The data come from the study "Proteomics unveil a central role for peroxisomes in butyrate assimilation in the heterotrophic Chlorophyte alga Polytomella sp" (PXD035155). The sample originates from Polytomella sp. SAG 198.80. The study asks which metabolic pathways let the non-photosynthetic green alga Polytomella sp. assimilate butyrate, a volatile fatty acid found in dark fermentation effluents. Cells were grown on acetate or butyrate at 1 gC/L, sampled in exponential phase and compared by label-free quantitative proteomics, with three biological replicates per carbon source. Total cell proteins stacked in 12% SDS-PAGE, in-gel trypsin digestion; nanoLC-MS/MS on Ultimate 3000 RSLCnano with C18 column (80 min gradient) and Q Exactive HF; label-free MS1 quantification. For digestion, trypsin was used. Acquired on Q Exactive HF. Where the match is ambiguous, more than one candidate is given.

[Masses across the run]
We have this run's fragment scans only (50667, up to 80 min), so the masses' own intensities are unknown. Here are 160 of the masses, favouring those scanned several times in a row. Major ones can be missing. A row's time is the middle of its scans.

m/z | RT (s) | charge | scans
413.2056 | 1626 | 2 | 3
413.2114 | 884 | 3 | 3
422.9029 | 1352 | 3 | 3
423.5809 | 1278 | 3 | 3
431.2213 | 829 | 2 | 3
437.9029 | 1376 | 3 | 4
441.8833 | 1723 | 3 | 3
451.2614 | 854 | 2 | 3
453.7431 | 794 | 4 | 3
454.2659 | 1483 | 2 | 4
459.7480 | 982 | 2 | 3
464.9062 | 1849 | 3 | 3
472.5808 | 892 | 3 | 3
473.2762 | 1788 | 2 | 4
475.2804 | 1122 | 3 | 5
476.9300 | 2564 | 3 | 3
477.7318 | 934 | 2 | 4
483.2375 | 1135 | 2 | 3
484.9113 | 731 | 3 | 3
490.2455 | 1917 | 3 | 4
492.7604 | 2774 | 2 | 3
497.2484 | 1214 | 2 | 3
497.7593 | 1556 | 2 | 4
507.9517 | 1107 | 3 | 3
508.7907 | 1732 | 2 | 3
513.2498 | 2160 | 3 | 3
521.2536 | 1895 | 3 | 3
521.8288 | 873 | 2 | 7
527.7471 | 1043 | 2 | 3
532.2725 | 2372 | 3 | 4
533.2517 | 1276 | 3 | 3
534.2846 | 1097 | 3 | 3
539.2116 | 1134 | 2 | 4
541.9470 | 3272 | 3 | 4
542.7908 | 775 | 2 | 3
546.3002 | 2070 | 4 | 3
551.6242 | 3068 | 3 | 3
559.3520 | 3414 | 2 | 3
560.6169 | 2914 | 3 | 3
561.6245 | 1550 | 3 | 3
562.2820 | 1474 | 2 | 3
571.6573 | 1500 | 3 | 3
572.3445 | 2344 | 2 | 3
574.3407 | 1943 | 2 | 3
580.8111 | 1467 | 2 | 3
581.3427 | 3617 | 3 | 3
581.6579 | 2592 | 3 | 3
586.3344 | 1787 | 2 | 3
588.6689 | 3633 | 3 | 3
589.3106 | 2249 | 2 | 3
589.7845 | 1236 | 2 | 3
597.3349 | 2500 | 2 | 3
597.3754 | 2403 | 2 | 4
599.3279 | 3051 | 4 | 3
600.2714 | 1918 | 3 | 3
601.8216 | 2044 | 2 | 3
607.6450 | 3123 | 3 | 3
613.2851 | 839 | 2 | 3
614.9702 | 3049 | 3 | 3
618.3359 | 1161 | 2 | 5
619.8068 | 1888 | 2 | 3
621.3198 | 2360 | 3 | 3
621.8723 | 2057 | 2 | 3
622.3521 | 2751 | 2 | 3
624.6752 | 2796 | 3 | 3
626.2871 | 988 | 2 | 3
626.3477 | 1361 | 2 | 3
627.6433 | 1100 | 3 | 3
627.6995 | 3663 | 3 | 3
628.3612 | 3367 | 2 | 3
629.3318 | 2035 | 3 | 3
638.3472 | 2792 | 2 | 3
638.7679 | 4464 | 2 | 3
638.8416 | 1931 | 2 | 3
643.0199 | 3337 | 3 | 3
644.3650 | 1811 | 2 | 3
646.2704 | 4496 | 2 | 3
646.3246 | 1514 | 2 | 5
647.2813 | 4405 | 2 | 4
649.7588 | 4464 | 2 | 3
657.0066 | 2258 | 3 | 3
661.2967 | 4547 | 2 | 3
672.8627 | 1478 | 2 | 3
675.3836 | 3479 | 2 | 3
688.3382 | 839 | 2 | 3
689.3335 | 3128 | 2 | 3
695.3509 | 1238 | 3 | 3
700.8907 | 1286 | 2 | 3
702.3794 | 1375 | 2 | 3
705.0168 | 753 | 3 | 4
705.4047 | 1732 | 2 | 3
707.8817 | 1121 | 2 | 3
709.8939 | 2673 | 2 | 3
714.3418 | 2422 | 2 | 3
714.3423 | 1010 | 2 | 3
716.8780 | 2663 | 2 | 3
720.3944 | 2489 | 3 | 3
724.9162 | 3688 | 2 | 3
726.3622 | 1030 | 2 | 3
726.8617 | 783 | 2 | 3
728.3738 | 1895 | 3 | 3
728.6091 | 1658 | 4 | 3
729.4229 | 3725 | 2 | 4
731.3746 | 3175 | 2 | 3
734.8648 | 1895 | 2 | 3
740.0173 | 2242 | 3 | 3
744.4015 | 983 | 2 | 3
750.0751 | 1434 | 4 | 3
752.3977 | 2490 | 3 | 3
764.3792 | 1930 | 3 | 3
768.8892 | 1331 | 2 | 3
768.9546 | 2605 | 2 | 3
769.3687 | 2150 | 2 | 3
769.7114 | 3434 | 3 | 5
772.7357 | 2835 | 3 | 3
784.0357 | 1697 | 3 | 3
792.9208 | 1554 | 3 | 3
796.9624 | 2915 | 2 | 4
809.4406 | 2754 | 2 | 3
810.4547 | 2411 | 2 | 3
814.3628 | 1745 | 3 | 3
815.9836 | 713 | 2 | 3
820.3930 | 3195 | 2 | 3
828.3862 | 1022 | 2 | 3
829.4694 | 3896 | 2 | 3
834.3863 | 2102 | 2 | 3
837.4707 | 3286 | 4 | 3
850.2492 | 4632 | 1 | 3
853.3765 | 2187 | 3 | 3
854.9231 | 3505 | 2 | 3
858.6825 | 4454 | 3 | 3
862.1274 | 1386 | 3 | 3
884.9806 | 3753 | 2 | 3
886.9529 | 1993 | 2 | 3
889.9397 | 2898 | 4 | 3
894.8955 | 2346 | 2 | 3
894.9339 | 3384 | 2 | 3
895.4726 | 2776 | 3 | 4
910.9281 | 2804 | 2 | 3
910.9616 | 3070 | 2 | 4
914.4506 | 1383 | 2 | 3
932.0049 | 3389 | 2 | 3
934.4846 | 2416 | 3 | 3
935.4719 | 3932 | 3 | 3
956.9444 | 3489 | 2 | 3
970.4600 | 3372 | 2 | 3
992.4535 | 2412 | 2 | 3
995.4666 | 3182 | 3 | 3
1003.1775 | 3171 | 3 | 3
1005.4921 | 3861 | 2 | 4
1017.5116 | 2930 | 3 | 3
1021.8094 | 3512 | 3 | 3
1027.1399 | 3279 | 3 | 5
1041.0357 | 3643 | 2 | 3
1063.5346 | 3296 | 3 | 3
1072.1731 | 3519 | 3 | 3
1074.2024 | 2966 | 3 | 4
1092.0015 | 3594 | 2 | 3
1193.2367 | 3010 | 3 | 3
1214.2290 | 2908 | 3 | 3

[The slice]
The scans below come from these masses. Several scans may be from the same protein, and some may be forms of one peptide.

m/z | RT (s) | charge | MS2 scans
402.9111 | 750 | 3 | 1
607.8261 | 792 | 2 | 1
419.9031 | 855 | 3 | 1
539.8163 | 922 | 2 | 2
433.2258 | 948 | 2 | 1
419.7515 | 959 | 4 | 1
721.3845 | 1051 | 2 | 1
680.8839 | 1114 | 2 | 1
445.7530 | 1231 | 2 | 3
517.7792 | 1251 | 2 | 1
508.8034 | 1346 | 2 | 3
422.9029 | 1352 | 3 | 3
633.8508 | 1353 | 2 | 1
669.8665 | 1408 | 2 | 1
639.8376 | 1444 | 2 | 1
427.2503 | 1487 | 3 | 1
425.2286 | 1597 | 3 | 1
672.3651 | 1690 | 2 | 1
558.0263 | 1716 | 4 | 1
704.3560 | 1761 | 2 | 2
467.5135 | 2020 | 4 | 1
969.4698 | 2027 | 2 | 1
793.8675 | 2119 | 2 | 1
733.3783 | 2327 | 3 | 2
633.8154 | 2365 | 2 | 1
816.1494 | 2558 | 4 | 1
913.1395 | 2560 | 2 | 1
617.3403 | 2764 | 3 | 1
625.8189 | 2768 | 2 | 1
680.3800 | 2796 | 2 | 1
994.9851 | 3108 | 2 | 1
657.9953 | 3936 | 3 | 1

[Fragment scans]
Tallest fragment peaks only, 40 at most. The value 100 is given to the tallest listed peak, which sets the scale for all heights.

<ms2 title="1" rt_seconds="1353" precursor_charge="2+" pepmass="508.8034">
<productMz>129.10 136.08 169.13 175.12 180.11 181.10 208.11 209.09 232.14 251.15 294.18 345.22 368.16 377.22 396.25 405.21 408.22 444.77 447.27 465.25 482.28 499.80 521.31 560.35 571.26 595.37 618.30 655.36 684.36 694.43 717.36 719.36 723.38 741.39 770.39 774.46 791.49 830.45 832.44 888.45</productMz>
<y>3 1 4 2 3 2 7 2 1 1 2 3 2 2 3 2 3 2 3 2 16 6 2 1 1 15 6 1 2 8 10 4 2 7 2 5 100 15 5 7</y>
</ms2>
Candidate sequences:
#1 QPPVIHLGR | 99%
Fragment ions:
791.49: y7
482.28: y4
595.37: y5
694.43: y6
208.11: b2-18
499.80: precursor-18^2+
774.46: y7-17
345.22: y3
447.27: int(PVIH)
396.25: y7^2+
209.09: b2-17
465.25: y4-17
405.21: b4-17
294.18: int(PPV)
444.77: y8^2+
175.12: y1
560.35: int(PVIHL)
251.15: int(IH)
232.14: y2
655.36: b6-17

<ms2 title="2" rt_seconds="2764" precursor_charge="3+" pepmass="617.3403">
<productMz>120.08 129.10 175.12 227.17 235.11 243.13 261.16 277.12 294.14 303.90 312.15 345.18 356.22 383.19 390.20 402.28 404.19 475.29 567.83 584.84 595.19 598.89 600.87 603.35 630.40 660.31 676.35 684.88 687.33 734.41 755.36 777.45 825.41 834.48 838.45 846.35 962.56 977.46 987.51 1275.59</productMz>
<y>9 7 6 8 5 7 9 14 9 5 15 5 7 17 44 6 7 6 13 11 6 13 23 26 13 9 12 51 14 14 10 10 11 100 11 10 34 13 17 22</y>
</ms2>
Candidate sequences:
#1 (pyro)-QTVAVYAATKGFLDKVR | 99%
Fragment ions:
834.48: y7
684.88: y12^2+
962.56: y8
603.35: y11^2+
383.19: b4
312.15: b3
734.41: y13^2+
567.83: y10^2+
630.40: y5
838.45: b16^2+
777.45: y6
120.08: immonium F
261.16: int(FL)
294.14: b3-18
402.28: y3
175.12: y1
235.11: int(YA)

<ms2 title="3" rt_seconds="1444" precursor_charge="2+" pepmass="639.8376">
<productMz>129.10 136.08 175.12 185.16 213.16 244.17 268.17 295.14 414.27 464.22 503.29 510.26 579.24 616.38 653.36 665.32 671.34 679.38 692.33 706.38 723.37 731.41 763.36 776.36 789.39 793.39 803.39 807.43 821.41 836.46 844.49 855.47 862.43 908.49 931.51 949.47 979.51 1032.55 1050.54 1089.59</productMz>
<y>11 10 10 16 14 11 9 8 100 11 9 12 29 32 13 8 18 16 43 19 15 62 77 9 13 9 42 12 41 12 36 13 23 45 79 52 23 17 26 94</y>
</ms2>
Candidate sequences:
#1 LDAATQYVLER | 99%
Fragment ions:
763.36: b7
908.49: y7
1050.54: y9
862.43: b8
979.51: y8
1032.55: y9-18
679.38: y5
807.43: y6
464.22: int(ATQY)
175.12: y1
136.08: immonium Y

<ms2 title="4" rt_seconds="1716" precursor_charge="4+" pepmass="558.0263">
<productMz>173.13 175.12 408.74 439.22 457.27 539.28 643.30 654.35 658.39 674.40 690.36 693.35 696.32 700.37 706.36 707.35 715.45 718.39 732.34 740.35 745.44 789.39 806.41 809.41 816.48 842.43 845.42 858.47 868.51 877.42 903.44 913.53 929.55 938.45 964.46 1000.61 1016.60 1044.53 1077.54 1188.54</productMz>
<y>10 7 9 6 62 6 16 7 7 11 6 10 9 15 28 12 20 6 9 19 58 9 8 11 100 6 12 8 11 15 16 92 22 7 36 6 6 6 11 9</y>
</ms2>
Candidate sequences:
#1 YFHQGVLVPSYELYKDDR | 90%
Fragment ions:
643.30: y10^2+
845.42: b7
809.41: y6
1188.54: y9
696.32: y5
732.34: b6
938.45: y7
175.12: y1
Further peaks fit a co-eluting peptide: TVPAALETALK, 2+, precursor 557.33. Ions: y6 674.40, y7 745.44, y8 816.48, y9 913.53

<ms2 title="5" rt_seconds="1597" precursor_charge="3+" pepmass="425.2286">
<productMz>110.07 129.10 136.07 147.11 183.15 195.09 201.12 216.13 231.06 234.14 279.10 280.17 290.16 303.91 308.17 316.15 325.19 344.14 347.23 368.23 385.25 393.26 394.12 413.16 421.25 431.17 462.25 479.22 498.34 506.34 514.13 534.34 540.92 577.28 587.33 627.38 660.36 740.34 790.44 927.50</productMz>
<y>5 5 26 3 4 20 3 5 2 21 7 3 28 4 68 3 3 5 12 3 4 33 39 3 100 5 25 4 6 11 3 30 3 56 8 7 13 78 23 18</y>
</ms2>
Candidate sequences:
#1 HGLIIYDDLSK | 99%
Fragment ions:
421.25: b4
740.34: y6
308.17: b3
577.28: y5
394.12: int(YDD)
393.26: a4
534.34: b5
290.16: b3-18
136.07: immonium Y
462.25: y4
234.14: y2
195.09: b2
347.23: y3
506.34: a5
279.10: int(YD)
110.07: immonium H
216.13: y2-18
344.14: int(DDL)
431.17: int(DDLS)
129.10: y1-18
147.11: y1
280.17: a3
201.12: int(LS)
316.15: int(DLS)
231.06: int(DD)
Further peaks fit a co-eluting peptide: VAPIIAAHHYELPLR, 4+, precursor 425.74. Ions: y3 385.25, y4 498.34, y5 627.38, y6 790.44, y7 927.50

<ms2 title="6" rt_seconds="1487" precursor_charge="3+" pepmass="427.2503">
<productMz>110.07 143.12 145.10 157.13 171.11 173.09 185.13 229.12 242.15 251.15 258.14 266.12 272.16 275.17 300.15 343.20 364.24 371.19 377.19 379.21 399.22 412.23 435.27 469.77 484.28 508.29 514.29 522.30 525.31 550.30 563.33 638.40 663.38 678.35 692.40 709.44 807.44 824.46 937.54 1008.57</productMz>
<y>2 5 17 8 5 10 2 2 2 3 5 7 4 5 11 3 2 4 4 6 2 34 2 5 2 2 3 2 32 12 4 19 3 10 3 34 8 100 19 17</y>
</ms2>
Candidate sequences:
#1 TAVAIDAIIHQK | 99%
Fragment ions:
824.46: y7
709.44: y6
412.23: y3
525.31: y4
937.54: y8
638.40: y5
145.10: a2
300.15: int(AID)
173.09: b2
807.44: y7-17
157.13: int(AI-28)
266.12: int(HQ)
379.21: int(IHQ)
275.17: y2
171.11: int(AV)
143.12: int(AV-28)
258.14: y2-17
371.19: int(AIDA)
272.16: b3
343.20: b4
692.40: y6-17
251.15: int(IH)
229.12: int(ID)
185.13: int(AI)
435.27: int(AIIH)
399.22: int(VAID)
364.24: int(IIH)
508.29: y4-17
242.15: int(AVA)
110.07: immonium H

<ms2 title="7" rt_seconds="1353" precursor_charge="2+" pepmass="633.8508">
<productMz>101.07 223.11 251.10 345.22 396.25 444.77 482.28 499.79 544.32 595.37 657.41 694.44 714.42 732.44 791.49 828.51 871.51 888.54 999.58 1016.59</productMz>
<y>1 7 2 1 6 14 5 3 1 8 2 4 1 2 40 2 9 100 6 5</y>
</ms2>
Against scan 1, this peptide measures about 250.09 Da heavier. The peaks in common include that scan's y3, y4, y5, y6, y7, y7^2+ and y8^2+.
Candidate sequences:
#1 SYQPPVIHLGR | 99%
Fragment ions:
888.54: y8
791.49: y7
444.77: y8^2+
871.51: y8-17
595.37: y5
223.11: a2
999.58: y9-17
396.25: y7^2+
482.28: y4
1016.59: y9
694.44: y6
251.10: b2
657.41: int(PPVIHL)
345.22: y3
101.07: immonium Q
544.32: int(PPVIH)

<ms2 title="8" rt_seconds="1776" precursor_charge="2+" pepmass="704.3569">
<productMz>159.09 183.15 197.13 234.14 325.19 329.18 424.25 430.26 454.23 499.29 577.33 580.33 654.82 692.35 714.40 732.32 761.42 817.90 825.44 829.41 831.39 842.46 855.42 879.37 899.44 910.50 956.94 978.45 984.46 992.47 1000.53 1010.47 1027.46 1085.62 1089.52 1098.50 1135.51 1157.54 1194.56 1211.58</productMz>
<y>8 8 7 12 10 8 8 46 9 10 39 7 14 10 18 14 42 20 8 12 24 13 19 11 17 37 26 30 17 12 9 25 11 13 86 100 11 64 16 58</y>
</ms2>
Candidate sequences:
#1 VPLNEYDFPVSK | 99%
Fragment ions:
1098.50: y9
1157.54: b10-17
1211.58: y10
430.26: y4
577.33: y5
978.45: b8
831.39: b7
855.42: y7
984.46: y8
1194.56: y10-17
732.32: int(PLNEYD)
654.82: y11^2+
234.14: y2
325.19: int(PLN)
692.35: y6
454.23: int(PLNE)
424.25: b4
197.13: b2

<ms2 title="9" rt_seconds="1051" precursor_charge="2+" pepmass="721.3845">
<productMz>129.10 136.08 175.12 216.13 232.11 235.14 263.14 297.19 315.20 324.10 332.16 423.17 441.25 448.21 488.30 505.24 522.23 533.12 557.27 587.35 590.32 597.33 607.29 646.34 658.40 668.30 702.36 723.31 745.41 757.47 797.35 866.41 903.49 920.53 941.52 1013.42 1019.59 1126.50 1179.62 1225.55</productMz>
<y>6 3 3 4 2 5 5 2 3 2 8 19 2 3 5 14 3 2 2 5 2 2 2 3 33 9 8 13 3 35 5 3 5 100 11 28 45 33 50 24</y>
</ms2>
Candidate sequences:
#1 VYC(cam)VYVAVGQKR | 99%
Fragment ions:
920.53: y8
1179.62: y10
1019.59: y9
757.47: y7
658.40: y6
423.17: b3
903.49: y8-17
587.35: y5
488.30: y4
263.14: b2
235.14: a2
175.12: y1
136.08: immonium Y
590.32: y10^2+
324.10: int(YC(cam))

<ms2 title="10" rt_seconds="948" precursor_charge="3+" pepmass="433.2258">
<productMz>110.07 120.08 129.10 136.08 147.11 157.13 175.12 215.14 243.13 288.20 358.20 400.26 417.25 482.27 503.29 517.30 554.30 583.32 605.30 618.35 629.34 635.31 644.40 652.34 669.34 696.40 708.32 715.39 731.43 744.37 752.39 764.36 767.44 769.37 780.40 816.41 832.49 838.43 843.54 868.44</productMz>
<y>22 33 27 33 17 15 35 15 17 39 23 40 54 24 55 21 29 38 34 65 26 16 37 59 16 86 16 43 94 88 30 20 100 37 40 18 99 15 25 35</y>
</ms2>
Candidate sequences:
#1 DRPLFDHELR | 99%
Fragment ions:
744.37: b6
417.25: y3
288.20: y2
175.12: y1
120.08: immonium F
554.30: y4
629.34: b5
482.27: b4
110.07: immonium H
669.34: y5

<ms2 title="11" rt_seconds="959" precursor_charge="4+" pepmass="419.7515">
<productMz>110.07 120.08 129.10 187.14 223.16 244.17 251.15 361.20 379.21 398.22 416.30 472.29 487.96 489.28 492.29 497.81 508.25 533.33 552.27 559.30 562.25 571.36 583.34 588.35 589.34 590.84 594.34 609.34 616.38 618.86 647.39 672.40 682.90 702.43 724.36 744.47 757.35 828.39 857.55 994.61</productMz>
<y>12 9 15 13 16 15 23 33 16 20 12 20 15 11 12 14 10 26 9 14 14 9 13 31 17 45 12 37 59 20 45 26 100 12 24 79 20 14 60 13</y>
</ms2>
Candidate sequences:
#1 ITPALDAHLKAELRK | 99%
Fragment ions:
682.90: y12^2+
744.47: y6
857.55: y7
616.38: y5
590.84: y10^2+
647.39: y11^2+
533.33: y9^2+
251.15: int(HL)
223.16: int(HL-28)
129.10: y1-18
487.96: y13^3+
497.81: y8^2+
994.61: y8
187.14: a2
416.30: y3
110.07: immonium H

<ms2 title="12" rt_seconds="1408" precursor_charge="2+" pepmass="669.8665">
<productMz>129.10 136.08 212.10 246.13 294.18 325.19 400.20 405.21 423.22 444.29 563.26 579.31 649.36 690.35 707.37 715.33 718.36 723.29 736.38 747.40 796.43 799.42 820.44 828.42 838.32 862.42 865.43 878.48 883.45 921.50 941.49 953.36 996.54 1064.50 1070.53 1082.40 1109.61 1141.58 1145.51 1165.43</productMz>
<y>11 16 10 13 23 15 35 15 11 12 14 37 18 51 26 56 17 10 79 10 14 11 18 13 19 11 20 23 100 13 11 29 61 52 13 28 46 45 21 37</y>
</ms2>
Candidate sequences:
#1 QTILFSATQTTK | 90%
Fragment ions:
883.45: y8
736.38: y7
996.54: y9
1109.61: y10
649.36: y6
325.19: b3-18
129.10: y1-18
212.10: b2-18

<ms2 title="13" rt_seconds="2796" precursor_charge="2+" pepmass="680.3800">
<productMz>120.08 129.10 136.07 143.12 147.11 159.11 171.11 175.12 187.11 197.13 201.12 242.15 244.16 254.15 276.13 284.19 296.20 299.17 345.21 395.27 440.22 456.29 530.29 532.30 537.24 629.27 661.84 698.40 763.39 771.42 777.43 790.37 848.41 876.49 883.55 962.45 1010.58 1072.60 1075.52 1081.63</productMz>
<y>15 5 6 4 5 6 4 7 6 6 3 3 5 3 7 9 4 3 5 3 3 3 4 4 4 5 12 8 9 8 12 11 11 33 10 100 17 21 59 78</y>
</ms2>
Candidate sequences:
#1 SVTPVVVFWTPK | 99%
Fragment ions:
876.49: y7
1072.60: y9
120.08: immonium F
777.43: y6
159.11: a2
187.11: b2
244.16: y2
147.11: y1
129.10: y1-18
345.21: y3
296.20: int(PVV)

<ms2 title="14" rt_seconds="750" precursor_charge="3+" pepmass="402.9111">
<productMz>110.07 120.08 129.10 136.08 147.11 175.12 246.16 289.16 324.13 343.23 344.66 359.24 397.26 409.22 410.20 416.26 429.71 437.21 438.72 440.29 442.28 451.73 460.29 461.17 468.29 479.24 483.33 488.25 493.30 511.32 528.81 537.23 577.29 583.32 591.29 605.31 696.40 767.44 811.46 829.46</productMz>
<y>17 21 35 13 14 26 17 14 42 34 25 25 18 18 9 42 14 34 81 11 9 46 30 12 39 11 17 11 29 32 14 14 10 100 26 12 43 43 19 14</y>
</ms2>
Candidate sequences:
#1 KITPALDAHLK | 99%
Fragment ions:
583.32: y5
696.40: y6
767.44: y7
324.13: int(DAH)
468.29: y4
129.10: y1-18
437.21: int(LDAH)
343.23: b3
511.32: b5
397.26: y3
483.33: a5
110.07: immonium H
147.11: y1
605.31: int(PALDAH)
440.29: b4

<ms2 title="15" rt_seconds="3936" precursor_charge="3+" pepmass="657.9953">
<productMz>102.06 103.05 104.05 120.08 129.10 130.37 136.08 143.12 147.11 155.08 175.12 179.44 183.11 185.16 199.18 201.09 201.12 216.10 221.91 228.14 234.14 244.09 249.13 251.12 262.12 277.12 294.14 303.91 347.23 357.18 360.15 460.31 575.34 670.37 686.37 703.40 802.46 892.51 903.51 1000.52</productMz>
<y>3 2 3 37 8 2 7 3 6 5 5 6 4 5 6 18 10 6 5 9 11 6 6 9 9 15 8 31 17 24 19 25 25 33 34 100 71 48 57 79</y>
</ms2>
Candidate sequences:
#1 AEFETVMFNTVQDLLSK | 99%
Fragment ions:
703.40: y6
1000.52: y9-17
802.46: y7
903.51: y8
120.08: immonium F
686.37: y6-17
460.31: y4
575.34: y5
201.09: b2
347.23: y3
277.12: int(EF)
234.14: y2
201.12: int(TV)
228.14: int(VQ)
262.12: int(FN)
129.10: y1-18
216.10: int(NT)
147.11: y1
244.09: int(QD)
183.11: int(TV-18)
102.06: immonium E
104.05: immonium M

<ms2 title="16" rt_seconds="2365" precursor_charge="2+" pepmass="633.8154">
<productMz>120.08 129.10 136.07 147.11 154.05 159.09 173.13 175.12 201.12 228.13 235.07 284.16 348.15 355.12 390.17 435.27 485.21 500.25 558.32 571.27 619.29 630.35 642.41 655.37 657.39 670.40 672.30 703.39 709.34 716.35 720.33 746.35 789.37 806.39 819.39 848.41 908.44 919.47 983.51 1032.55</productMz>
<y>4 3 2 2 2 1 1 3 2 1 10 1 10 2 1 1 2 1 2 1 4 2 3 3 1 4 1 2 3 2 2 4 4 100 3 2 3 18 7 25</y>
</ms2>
Candidate sequences:
#1 SM(ox)LLPNC(cam)LFR | 99%
Fragment ions:
806.39: y6
1032.55: y8
919.47: y7
235.07: b2
348.15: b3
789.37: y6-17
120.08: immonium F
709.34: y5
175.12: y1
485.21: int(LPNC(cam))
284.16: b3-64
435.27: y3

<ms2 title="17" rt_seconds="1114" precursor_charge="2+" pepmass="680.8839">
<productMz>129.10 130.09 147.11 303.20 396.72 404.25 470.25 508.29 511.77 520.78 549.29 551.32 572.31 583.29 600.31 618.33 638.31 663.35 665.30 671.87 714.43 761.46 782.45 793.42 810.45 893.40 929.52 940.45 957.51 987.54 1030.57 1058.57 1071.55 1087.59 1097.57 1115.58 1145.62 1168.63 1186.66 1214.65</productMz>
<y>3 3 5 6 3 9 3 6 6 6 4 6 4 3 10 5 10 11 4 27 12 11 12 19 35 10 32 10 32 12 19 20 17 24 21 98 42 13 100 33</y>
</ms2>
Candidate sequences:
#1 QSVREPLFTGVK | 99%
Fragment ions:
1186.66: a11
1115.58: b10
810.45: b7
1214.65: b11
929.52: a8
957.51: b8
671.87: precursor-18^2+
1087.59: a10
1097.57: b10-18
1058.57: b9
793.42: b7-17
1030.57: a9
782.45: a7
761.46: y7
600.31: b5
404.25: y4
520.78: b9-18^2+
551.32: y5
303.20: y3
147.11: y1
549.29: b10-18^2+
572.31: a5
129.10: y1-18
470.25: b8-18^2+
583.29: b5-17
396.72: b7-18^2+
130.09: y1-17

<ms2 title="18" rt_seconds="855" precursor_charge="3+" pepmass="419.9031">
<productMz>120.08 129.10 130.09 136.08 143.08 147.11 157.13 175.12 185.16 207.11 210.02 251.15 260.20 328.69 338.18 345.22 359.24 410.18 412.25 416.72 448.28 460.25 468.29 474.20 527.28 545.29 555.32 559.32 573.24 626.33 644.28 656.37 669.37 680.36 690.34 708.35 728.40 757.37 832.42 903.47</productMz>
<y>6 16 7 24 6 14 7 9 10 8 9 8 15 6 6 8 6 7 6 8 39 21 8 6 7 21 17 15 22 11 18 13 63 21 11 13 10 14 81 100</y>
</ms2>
Candidate sequences:
#1 AAVLAYNSHALK | 99%
Fragment ions:
903.47: y8
832.42: y7
669.37: y6
136.08: immonium Y
555.32: y5
129.10: y1-18
260.20: y2
147.11: y1
416.72: y7^2+
468.29: y4
130.09: y1-17
410.18: int(NSHA)
143.08: b2

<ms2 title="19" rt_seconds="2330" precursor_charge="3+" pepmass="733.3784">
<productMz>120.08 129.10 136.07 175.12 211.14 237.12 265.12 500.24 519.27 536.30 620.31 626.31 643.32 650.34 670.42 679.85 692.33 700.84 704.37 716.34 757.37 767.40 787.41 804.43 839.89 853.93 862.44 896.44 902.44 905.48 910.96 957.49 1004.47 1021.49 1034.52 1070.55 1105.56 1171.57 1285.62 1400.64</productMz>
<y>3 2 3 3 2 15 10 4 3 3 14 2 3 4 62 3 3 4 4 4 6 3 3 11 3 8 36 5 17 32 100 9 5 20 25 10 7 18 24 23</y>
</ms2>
Candidate sequences:
#1 TYLPPIIDNHETAITMAAAR | 99%
Fragment ions:
910.96: y17^2+
862.44: y16^2+
905.48: y9
1034.52: y10
1285.62: y12
1400.64: y13
1171.57: y11
902.44: y17-17^2+
237.12: a2
620.31: y6
804.43: y8
265.12: b2
853.93: y16-17^2+
757.37: y14^2+
650.34: int(PPIIDN)
700.84: y13^2+
787.41: y8-17
643.32: y12^2+
536.30: int(PPIID)
136.07: immonium Y
175.12: y1
519.27: y5
692.33: y13-17^2+
211.14: int(LP)

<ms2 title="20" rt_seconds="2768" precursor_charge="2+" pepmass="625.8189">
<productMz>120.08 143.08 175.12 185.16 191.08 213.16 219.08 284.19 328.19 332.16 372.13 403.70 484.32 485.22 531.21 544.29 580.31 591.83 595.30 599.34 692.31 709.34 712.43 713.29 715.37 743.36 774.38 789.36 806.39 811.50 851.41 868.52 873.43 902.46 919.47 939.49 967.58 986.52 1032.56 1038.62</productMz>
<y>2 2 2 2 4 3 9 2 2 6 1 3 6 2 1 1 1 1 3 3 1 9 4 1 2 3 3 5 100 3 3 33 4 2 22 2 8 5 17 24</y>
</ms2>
Relative to scan 16, the neutral mass is about 15.99 Da lighter. The peaks in common include scan 16's y1, y5, y6, y7 and y8. Shifted by that mass: that scan's b2 to 219.08, b3 to 332.16.
Candidate sequences:
#1 SMLLPNC(cam)LFR | 99%
Fragment ions:
806.39: y6
919.47: y7
1032.56: y8
709.34: y5
219.08: b2
332.16: b3
789.36: y6-17
191.08: a2
403.70: y6^2+
595.30: y4
175.12: y1
120.08: immonium F
485.22: int(LPNC(cam))
692.31: y5-17
372.13: int(PNC(cam))

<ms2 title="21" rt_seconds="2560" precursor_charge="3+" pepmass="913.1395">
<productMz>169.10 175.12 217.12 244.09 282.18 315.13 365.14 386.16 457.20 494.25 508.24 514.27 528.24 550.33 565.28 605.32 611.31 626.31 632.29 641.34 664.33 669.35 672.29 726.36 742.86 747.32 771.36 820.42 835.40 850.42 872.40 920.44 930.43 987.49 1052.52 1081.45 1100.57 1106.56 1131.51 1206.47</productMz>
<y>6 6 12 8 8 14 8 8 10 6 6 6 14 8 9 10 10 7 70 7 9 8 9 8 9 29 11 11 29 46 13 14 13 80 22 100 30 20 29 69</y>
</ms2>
Candidate sequences:
#1 LQADHVGVVVFGNDSVIHQGDLVYR | 90%
Fragment ions:
987.49: y8
850.42: y7
1100.57: y9
315.13: int(QAD)
820.42: b8
664.33: b6
726.36: b14^2+
550.33: y4
494.25: y8^2+
175.12: y1

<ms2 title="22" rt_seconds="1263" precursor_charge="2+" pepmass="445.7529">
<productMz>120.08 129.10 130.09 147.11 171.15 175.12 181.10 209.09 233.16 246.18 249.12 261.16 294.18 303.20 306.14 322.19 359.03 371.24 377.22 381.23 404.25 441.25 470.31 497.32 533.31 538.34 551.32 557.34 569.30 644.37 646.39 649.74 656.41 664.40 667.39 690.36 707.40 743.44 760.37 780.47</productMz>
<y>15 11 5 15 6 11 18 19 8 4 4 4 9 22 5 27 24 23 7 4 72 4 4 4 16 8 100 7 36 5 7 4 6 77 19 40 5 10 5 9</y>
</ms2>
Compared with scan 17, the neutral mass is about 470.26 Da lighter. Shared peaks include that scan's y1, y3, y4 and y5.
Candidate sequences:
#1 EPLFTGVK | 99%
Fragment ions:
551.32: y5
664.40: y6
404.25: y4
303.20: y3
209.09: b2-18
533.31: y5-18
120.08: immonium F
147.11: y1
129.10: y1-18
743.44: y7-18
233.16: int(LF-28)
646.39: y6-18
130.09: y1-17
306.14: int(FTG)
246.18: y2
249.12: int(FT)
261.16: int(LF)
381.23: y7^2+

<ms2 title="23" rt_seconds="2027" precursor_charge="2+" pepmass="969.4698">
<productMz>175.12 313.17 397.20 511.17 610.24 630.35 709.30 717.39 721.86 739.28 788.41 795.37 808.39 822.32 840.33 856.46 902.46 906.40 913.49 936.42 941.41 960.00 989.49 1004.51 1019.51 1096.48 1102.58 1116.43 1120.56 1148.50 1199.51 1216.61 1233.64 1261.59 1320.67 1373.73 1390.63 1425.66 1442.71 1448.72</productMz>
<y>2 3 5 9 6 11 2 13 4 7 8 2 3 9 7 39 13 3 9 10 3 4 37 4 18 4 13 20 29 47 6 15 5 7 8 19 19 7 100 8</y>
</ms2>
Candidate sequences:
#1 AFFEPENLSNASPATVSR at M+1 | 99%
Fragment ions:
1442.71: y14
989.49: y10
1216.61: y12
902.46: y9
1102.58: y11
717.39: y7
630.35: y6
788.41: y8
1425.66: y14-17
721.86: y14^2+
175.12: y1

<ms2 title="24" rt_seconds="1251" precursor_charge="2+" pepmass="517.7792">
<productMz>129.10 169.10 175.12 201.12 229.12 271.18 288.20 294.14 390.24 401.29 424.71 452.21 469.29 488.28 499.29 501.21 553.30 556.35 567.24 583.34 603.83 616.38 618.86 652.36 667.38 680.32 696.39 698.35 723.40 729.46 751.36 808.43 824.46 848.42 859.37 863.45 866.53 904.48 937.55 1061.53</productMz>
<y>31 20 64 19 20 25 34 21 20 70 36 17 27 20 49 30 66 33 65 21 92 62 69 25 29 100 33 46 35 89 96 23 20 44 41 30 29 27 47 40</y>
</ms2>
Candidate sequences:
#1 (pyro)-QTVAVYAATK | 85%
Fragment ions:
553.30: y5
698.35: b7-18
723.40: y7
129.10: y1-18
652.36: y6
294.14: b3-18
390.24: y4

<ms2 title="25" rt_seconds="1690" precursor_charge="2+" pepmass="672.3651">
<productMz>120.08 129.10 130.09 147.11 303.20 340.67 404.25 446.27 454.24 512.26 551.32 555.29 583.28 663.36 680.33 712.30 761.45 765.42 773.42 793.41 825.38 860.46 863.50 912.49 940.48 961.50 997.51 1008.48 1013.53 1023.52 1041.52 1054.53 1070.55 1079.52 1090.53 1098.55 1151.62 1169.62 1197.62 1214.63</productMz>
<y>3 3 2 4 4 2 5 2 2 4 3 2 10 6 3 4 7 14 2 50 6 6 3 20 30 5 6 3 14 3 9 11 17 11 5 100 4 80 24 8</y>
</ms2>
Relative to scan 17, this peptide measures about 17.04 Da lighter. The peaks in common include that scan's y1, y3, y4, y5 and y7. Shifted by that mass: scan 17's b5 to 583.28, b7 to 793.41, b8 to 940.48, b9 to 1041.52, b10 to 1098.55.
Candidate sequences:
#1 (pyro)-QSVREPLFTGVK | 99%
Fragment ions:
1098.55: b10
1169.62: a11
793.41: b7
940.48: b8
1197.62: b11
912.49: a8
1070.55: a10
765.42: a7
1013.53: a9
583.28: b5
1041.52: b9
761.45: y7
663.36: precursor-18^2+
404.25: y4
147.11: y1
303.20: y3
512.26: b9-18^2+
551.32: y5
680.33: b6
120.08: immonium F
1023.52: b9-18
129.10: y1-18
454.24: b4
555.29: a5
130.09: y1-17
340.67: b6^2+
Further peaks fit a co-eluting peptide: MSHAVEGLVETSNNVASLR, 3+, precursor 672.00. Ions: y4 446.27, b7 712.30, y7 773.42, y8 860.46, y9 961.50, y10 1090.53

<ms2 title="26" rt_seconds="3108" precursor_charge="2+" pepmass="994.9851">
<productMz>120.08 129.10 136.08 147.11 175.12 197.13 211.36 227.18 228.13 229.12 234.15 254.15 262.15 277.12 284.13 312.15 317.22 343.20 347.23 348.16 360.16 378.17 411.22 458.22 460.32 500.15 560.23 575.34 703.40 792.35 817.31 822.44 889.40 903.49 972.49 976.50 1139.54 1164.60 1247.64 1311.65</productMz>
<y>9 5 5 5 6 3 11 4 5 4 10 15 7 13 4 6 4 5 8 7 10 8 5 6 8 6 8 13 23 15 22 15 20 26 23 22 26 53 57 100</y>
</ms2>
Candidate sequences:
#1 AEFETVM(ox)FNTVQDLLSK at M+1 | 98%
Fragment ions:
1311.65: y11
703.40: y6
575.34: y5
360.16: int(FET-18)
234.15: y2
120.08: immonium F
378.17: int(FET)
347.23: y3
560.23: b5-18
460.32: y4
348.16: b3
129.10: y1-18
147.11: y1

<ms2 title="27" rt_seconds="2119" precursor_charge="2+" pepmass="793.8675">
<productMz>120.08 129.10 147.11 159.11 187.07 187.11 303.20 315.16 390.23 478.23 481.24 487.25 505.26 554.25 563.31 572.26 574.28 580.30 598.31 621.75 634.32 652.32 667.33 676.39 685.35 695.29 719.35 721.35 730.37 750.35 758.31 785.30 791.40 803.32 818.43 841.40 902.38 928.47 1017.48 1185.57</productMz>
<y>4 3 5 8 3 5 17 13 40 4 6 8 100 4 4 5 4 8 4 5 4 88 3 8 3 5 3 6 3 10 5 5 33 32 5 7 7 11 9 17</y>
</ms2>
Candidate sequences:
#1 SVQAGELVC(triox)FDSGVK | 90%
Fragment ions:
505.26: y5
652.32: y6
390.23: y4
803.32: y7
303.20: y3
315.16: b3
750.35: y14^2+
159.11: a2
487.25: y5-18
902.38: y8
187.11: b2
785.30: y7-18
147.11: y1
572.26: b6
634.32: y6-18
120.08: immonium F
554.25: b6-18
129.10: y1-18
667.33: b7-18
685.35: b7
187.07: int(GE)

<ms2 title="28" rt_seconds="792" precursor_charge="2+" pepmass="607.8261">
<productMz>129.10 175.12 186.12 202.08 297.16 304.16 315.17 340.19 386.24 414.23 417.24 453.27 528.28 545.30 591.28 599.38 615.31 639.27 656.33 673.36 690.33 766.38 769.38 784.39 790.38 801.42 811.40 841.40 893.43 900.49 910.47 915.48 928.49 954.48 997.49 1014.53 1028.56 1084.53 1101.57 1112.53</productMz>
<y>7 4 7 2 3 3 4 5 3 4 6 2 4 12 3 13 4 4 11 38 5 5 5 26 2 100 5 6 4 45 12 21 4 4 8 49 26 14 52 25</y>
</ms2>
Candidate sequences:
#1 LSNVQQQLER | 99%
Fragment ions:
801.42: y6
1101.57: y9
1014.53: y8
900.49: y7
673.36: y5
784.39: y6-17
1084.53: y9-17
545.30: y4
656.33: y5-17
417.24: y3
175.12: y1
315.17: b3
528.28: y4-17
414.23: b4
304.16: y2
297.16: b3-18
386.24: a4
202.08: int(SN)

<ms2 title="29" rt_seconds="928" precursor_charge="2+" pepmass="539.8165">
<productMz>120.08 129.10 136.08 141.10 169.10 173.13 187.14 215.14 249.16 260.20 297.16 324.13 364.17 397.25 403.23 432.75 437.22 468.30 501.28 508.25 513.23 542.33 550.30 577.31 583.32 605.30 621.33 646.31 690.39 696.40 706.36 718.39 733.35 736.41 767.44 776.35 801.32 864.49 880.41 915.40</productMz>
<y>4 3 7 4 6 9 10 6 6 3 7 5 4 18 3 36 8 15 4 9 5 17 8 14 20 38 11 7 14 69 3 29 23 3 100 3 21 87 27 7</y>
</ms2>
Relative to scan 14, this peptide measures about 128.09 Da lighter. Shared peaks include scan 14's y5, y6 and y7. Moved by the same mass: scan 14's b3 to 215.14 (b2 here).
Candidate sequences:
#1 ITPALDAHLK | 99%
Fragment ions:
767.44: y7
864.49: y8
696.40: y6
605.30: int(PALDAH)
432.75: y8^2+
583.32: y5
187.14: a2
437.22: int(LDAH)
169.10: int(PA)
215.14: b2
324.13: int(DAH)
141.10: int(PA-28)
260.20: y2
129.10: y1-18

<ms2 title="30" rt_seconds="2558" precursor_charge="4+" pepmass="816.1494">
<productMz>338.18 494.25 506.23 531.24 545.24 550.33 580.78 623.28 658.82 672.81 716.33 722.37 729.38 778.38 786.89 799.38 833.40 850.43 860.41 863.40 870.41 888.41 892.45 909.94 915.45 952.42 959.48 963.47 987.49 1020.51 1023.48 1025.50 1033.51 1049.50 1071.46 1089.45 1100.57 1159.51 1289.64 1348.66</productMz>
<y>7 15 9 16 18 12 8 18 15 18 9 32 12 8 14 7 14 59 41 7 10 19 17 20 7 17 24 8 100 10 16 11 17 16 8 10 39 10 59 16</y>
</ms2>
Candidate sequences:
#1 GM(ox)ALNLQADHVGVVVFGNDSVIHQGDLVYR with a sodium ion in place of a proton (+21.982 Da) (unlocalised) | 40%
Fragment ions:
987.49: y8
850.43: y7
860.41: y15^2+
1100.57: y9
722.37: y6
959.48: y17^2+
909.94: y16^2+
888.41: b9-64
623.28: b12^2+
672.81: b13^2+
545.24: b10^2+
494.25: y8^2+
833.40: y7-17
786.89: y14^2+
550.33: y4
1089.45: b10
778.38: y14-17^2+
1071.46: b10-18
338.18: y2

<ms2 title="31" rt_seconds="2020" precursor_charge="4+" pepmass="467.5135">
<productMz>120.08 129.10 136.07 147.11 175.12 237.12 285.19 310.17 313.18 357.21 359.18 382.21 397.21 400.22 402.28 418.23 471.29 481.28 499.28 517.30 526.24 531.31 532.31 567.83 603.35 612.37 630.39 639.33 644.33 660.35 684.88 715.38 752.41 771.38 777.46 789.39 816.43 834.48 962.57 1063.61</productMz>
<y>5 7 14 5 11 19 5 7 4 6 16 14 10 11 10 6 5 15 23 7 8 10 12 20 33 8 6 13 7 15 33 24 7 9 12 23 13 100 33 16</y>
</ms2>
Against scan 2, this peptide measures about 17.03 Da heavier. The peaks in common include scan 2's y3, y5, y6, y7, y8, y10^2+, y11^2+ and y12^2+. Shifted by that mass: scan 2's b4 to 400.22.
Candidate sequences:
#1 QTVAVYAATKGFLDKVR | 99%
Fragment ions:
834.48: y7
603.35: y11^2+
684.88: y12^2+
962.57: y8
715.38: b7-18
499.28: b5
567.83: y10^2+
1063.61: y9
382.21: b4-18
136.07: immonium Y
777.46: y6
532.31: y9^2+
400.22: b4
175.12: y1
402.28: y3
612.37: y5-18
644.33: b6-18
517.30: y4
630.39: y5
357.21: int(LDK)
471.29: a5
120.08: immonium F
Further peaks fit a co-eluting peptide: KVGDVLEEIEAAK, 3+, precursor 467.59. Ions: y1 147.11, b3 285.19, y4 418.23, y5 531.31, y6 660.35, y7 789.39

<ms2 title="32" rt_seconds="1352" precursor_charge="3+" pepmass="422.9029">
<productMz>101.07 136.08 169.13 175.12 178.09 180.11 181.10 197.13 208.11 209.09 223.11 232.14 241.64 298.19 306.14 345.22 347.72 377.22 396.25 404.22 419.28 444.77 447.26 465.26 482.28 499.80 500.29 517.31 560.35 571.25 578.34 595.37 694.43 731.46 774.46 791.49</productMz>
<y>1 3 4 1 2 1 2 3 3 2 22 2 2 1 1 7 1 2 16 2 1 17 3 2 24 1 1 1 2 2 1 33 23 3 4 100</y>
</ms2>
Same neutral mass as scan 7, at another charge and at about the same time. Shared peaks include that scan's y3, y4, y5, y6, y7, y7^2+ and y8^2+.
Candidate sequences:
#1 SYQPPVIHLGR | 99%
Fragment ions:
791.49: y7
595.37: y5
482.28: y4
694.43: y6
223.11: a2
444.77: y8^2+
396.25: y7^2+
345.22: y3
774.46: y7-17
169.13: int(PV-28)
197.13: int(PV)
136.08: immonium Y
560.35: int(PVIHL)
465.26: y4-17
241.64: y4^2+
232.14: y2
500.29: y9-17^2+
298.19: y5^2+
578.34: y5-17
101.07: immonium Q
347.72: y6^2+
175.12: y1

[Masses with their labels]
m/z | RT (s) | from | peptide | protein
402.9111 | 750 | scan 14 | KITPALDAHLK | ATP synthase subunit alpha (A0A7S0V9Y1)
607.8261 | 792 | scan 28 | LSNVQQQLER | ATP-dependent RNA helicase (A0A7S0V161)
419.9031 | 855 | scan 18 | AAVLAYNSHALK | ATP-dependent RNA helicase (A0A7S0V161)
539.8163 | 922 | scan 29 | ITPALDAHLK | ATP synthase subunit alpha (A0A7S0V9Y1)
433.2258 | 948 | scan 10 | DRPLFDHELR | AAA+ ATPase domain-containing protein (A0A7S0YRK2)
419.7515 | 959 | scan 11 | ITPALDAHLKAELRK | ATP synthase subunit alpha (A0A7S0V9Y1)
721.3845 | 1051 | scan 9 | VYC(cam)VYVAVGQKR | ATP synthase subunit alpha (A0A7S0V9Y1)
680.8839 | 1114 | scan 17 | QSVREPLFTGVK | ATP synthase subunit alpha (A0A7S0V9Y1)
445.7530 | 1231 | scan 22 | EPLFTGVK | ATP synthase subunit alpha (A0A7S0V9Y1)
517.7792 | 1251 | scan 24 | (pyro)-QTVAVYAATK | ATP synthase subunit alpha (A0A7S0V9Y1)
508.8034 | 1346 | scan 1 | QPPVIHLGR | ATP synthase subunit alpha (A0A7S0V9Y1)
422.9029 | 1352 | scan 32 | SYQPPVIHLGR | ATP synthase subunit alpha (A0A7S0V9Y1)
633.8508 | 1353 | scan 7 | SYQPPVIHLGR | ATP synthase subunit alpha (A0A7S0V9Y1)
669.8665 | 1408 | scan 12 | QTILFSATQTTK | ATP-dependent RNA helicase (A0A7S0V161)
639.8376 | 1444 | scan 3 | LDAATQYVLER | ATP synthase subunit alpha (A0A7S0V9Y1)
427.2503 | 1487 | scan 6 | TAVAIDAIIHQK | ATP synthase subunit alpha (A0A7S0V9Y1)
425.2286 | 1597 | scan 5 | HGLIIYDDLSK | ATP synthase subunit alpha (A0A7S0V9Y1)
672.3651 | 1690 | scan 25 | (pyro)-QSVREPLFTGVK | ATP synthase subunit alpha (A0A7S0V9Y1)
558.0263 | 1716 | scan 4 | YFHQGVLVPSYELYKDDR | AAA+ ATPase domain-containing protein (A0A7S0YRK2)
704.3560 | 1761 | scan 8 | VPLNEYDFPVSK | ATP-dependent RNA helicase (A0A7S0V161)
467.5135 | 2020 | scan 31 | QTVAVYAATKGFLDKVR | ATP synthase subunit alpha (A0A7S0V9Y1)
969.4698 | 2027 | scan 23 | AFFEPENLSNASPATVSR at M+1 | AAA+ ATPase domain-containing protein (A0A7S0YRK2)
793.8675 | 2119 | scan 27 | SVQAGELVC(triox)FDSGVK | ATP synthase subunit alpha (A0A7S0V9Y1)
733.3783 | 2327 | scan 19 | TYLPPIIDNHETAITMAAAR | FAE domain-containing protein (A0A7S0USZ2)
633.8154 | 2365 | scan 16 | SM(ox)LLPNC(cam)LFR | FAE domain-containing protein (A0A7S0USZ2)
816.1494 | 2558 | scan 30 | GM(ox)ALNLQADHVGVVVFGNDSVIHQGDLVYR plus a sodium ion in place of a proton (+21.982 Da), site not determined (only a guess) | ATP synthase subunit alpha (A0A7S0V9Y1), if the peptide is right
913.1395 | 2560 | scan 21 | LQADHVGVVVFGNDSVIHQGDLVYR | ATP synthase subunit alpha (A0A7S0V9Y1)
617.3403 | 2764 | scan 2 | (pyro)-QTVAVYAATKGFLDKVR | ATP synthase subunit alpha (A0A7S0V9Y1)
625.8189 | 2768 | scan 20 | SMLLPNC(cam)LFR | FAE domain-containing protein (A0A7S0USZ2)
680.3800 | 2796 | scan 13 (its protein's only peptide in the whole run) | SVTPVVVFWTPK | Uncharacterized protein (A0A7S0YQS8) (rests on one peptide)
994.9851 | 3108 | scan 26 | AEFETVM(ox)FNTVQDLLSK at M+1 | FAE domain-containing protein (A0A7S0USZ2)
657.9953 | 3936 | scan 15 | AEFETVMFNTVQDLLSK | FAE domain-containing protein (A0A7S0USZ2)

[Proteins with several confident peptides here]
- Scans 1, 2, 3, 5, 6, 7, 9, 11, 14, 17, 21, 22, 24, 25, 27, 29, 31 and 32: 15 peptides of ATP synthase subunit alpha (PPAR00522_LOCUS16928, A0A7S0V9Y1, Polytomella parva). These scans cover residues 76-86, 102-116, 122-146, 196-207, 232-243, 255-266, 319-329, 466-476, 497-513 and 541-556 of its 562 residues. Scan 30 may belong here too.
- Scans 4, 10 and 23: 3 peptides of AAA+ ATPase domain-containing protein (PPAR00522_LOCUS20233, A0A7S0YRK2, Polytomella parva). These scans cover residues 1806-1823, 1933-1942 and 3718-3735 of its 4084 residues.
- Scans 8, 12, 18 and 28: 4 peptides of ATP-dependent RNA helicase (PPAR00522_LOCUS13054, A0A7S0V161, Polytomella parva). These scans cover residues 287-298, 474-495 and 513-524 of its 601 residues.
- Scans 15, 16, 19, 20 and 26: 3 peptides of FAE domain-containing protein (PPAR00522_LOCUS4824, A0A7S0USZ2, Polytomella parva). These scans cover residues 160-196 and 285-294 of its 300 residues.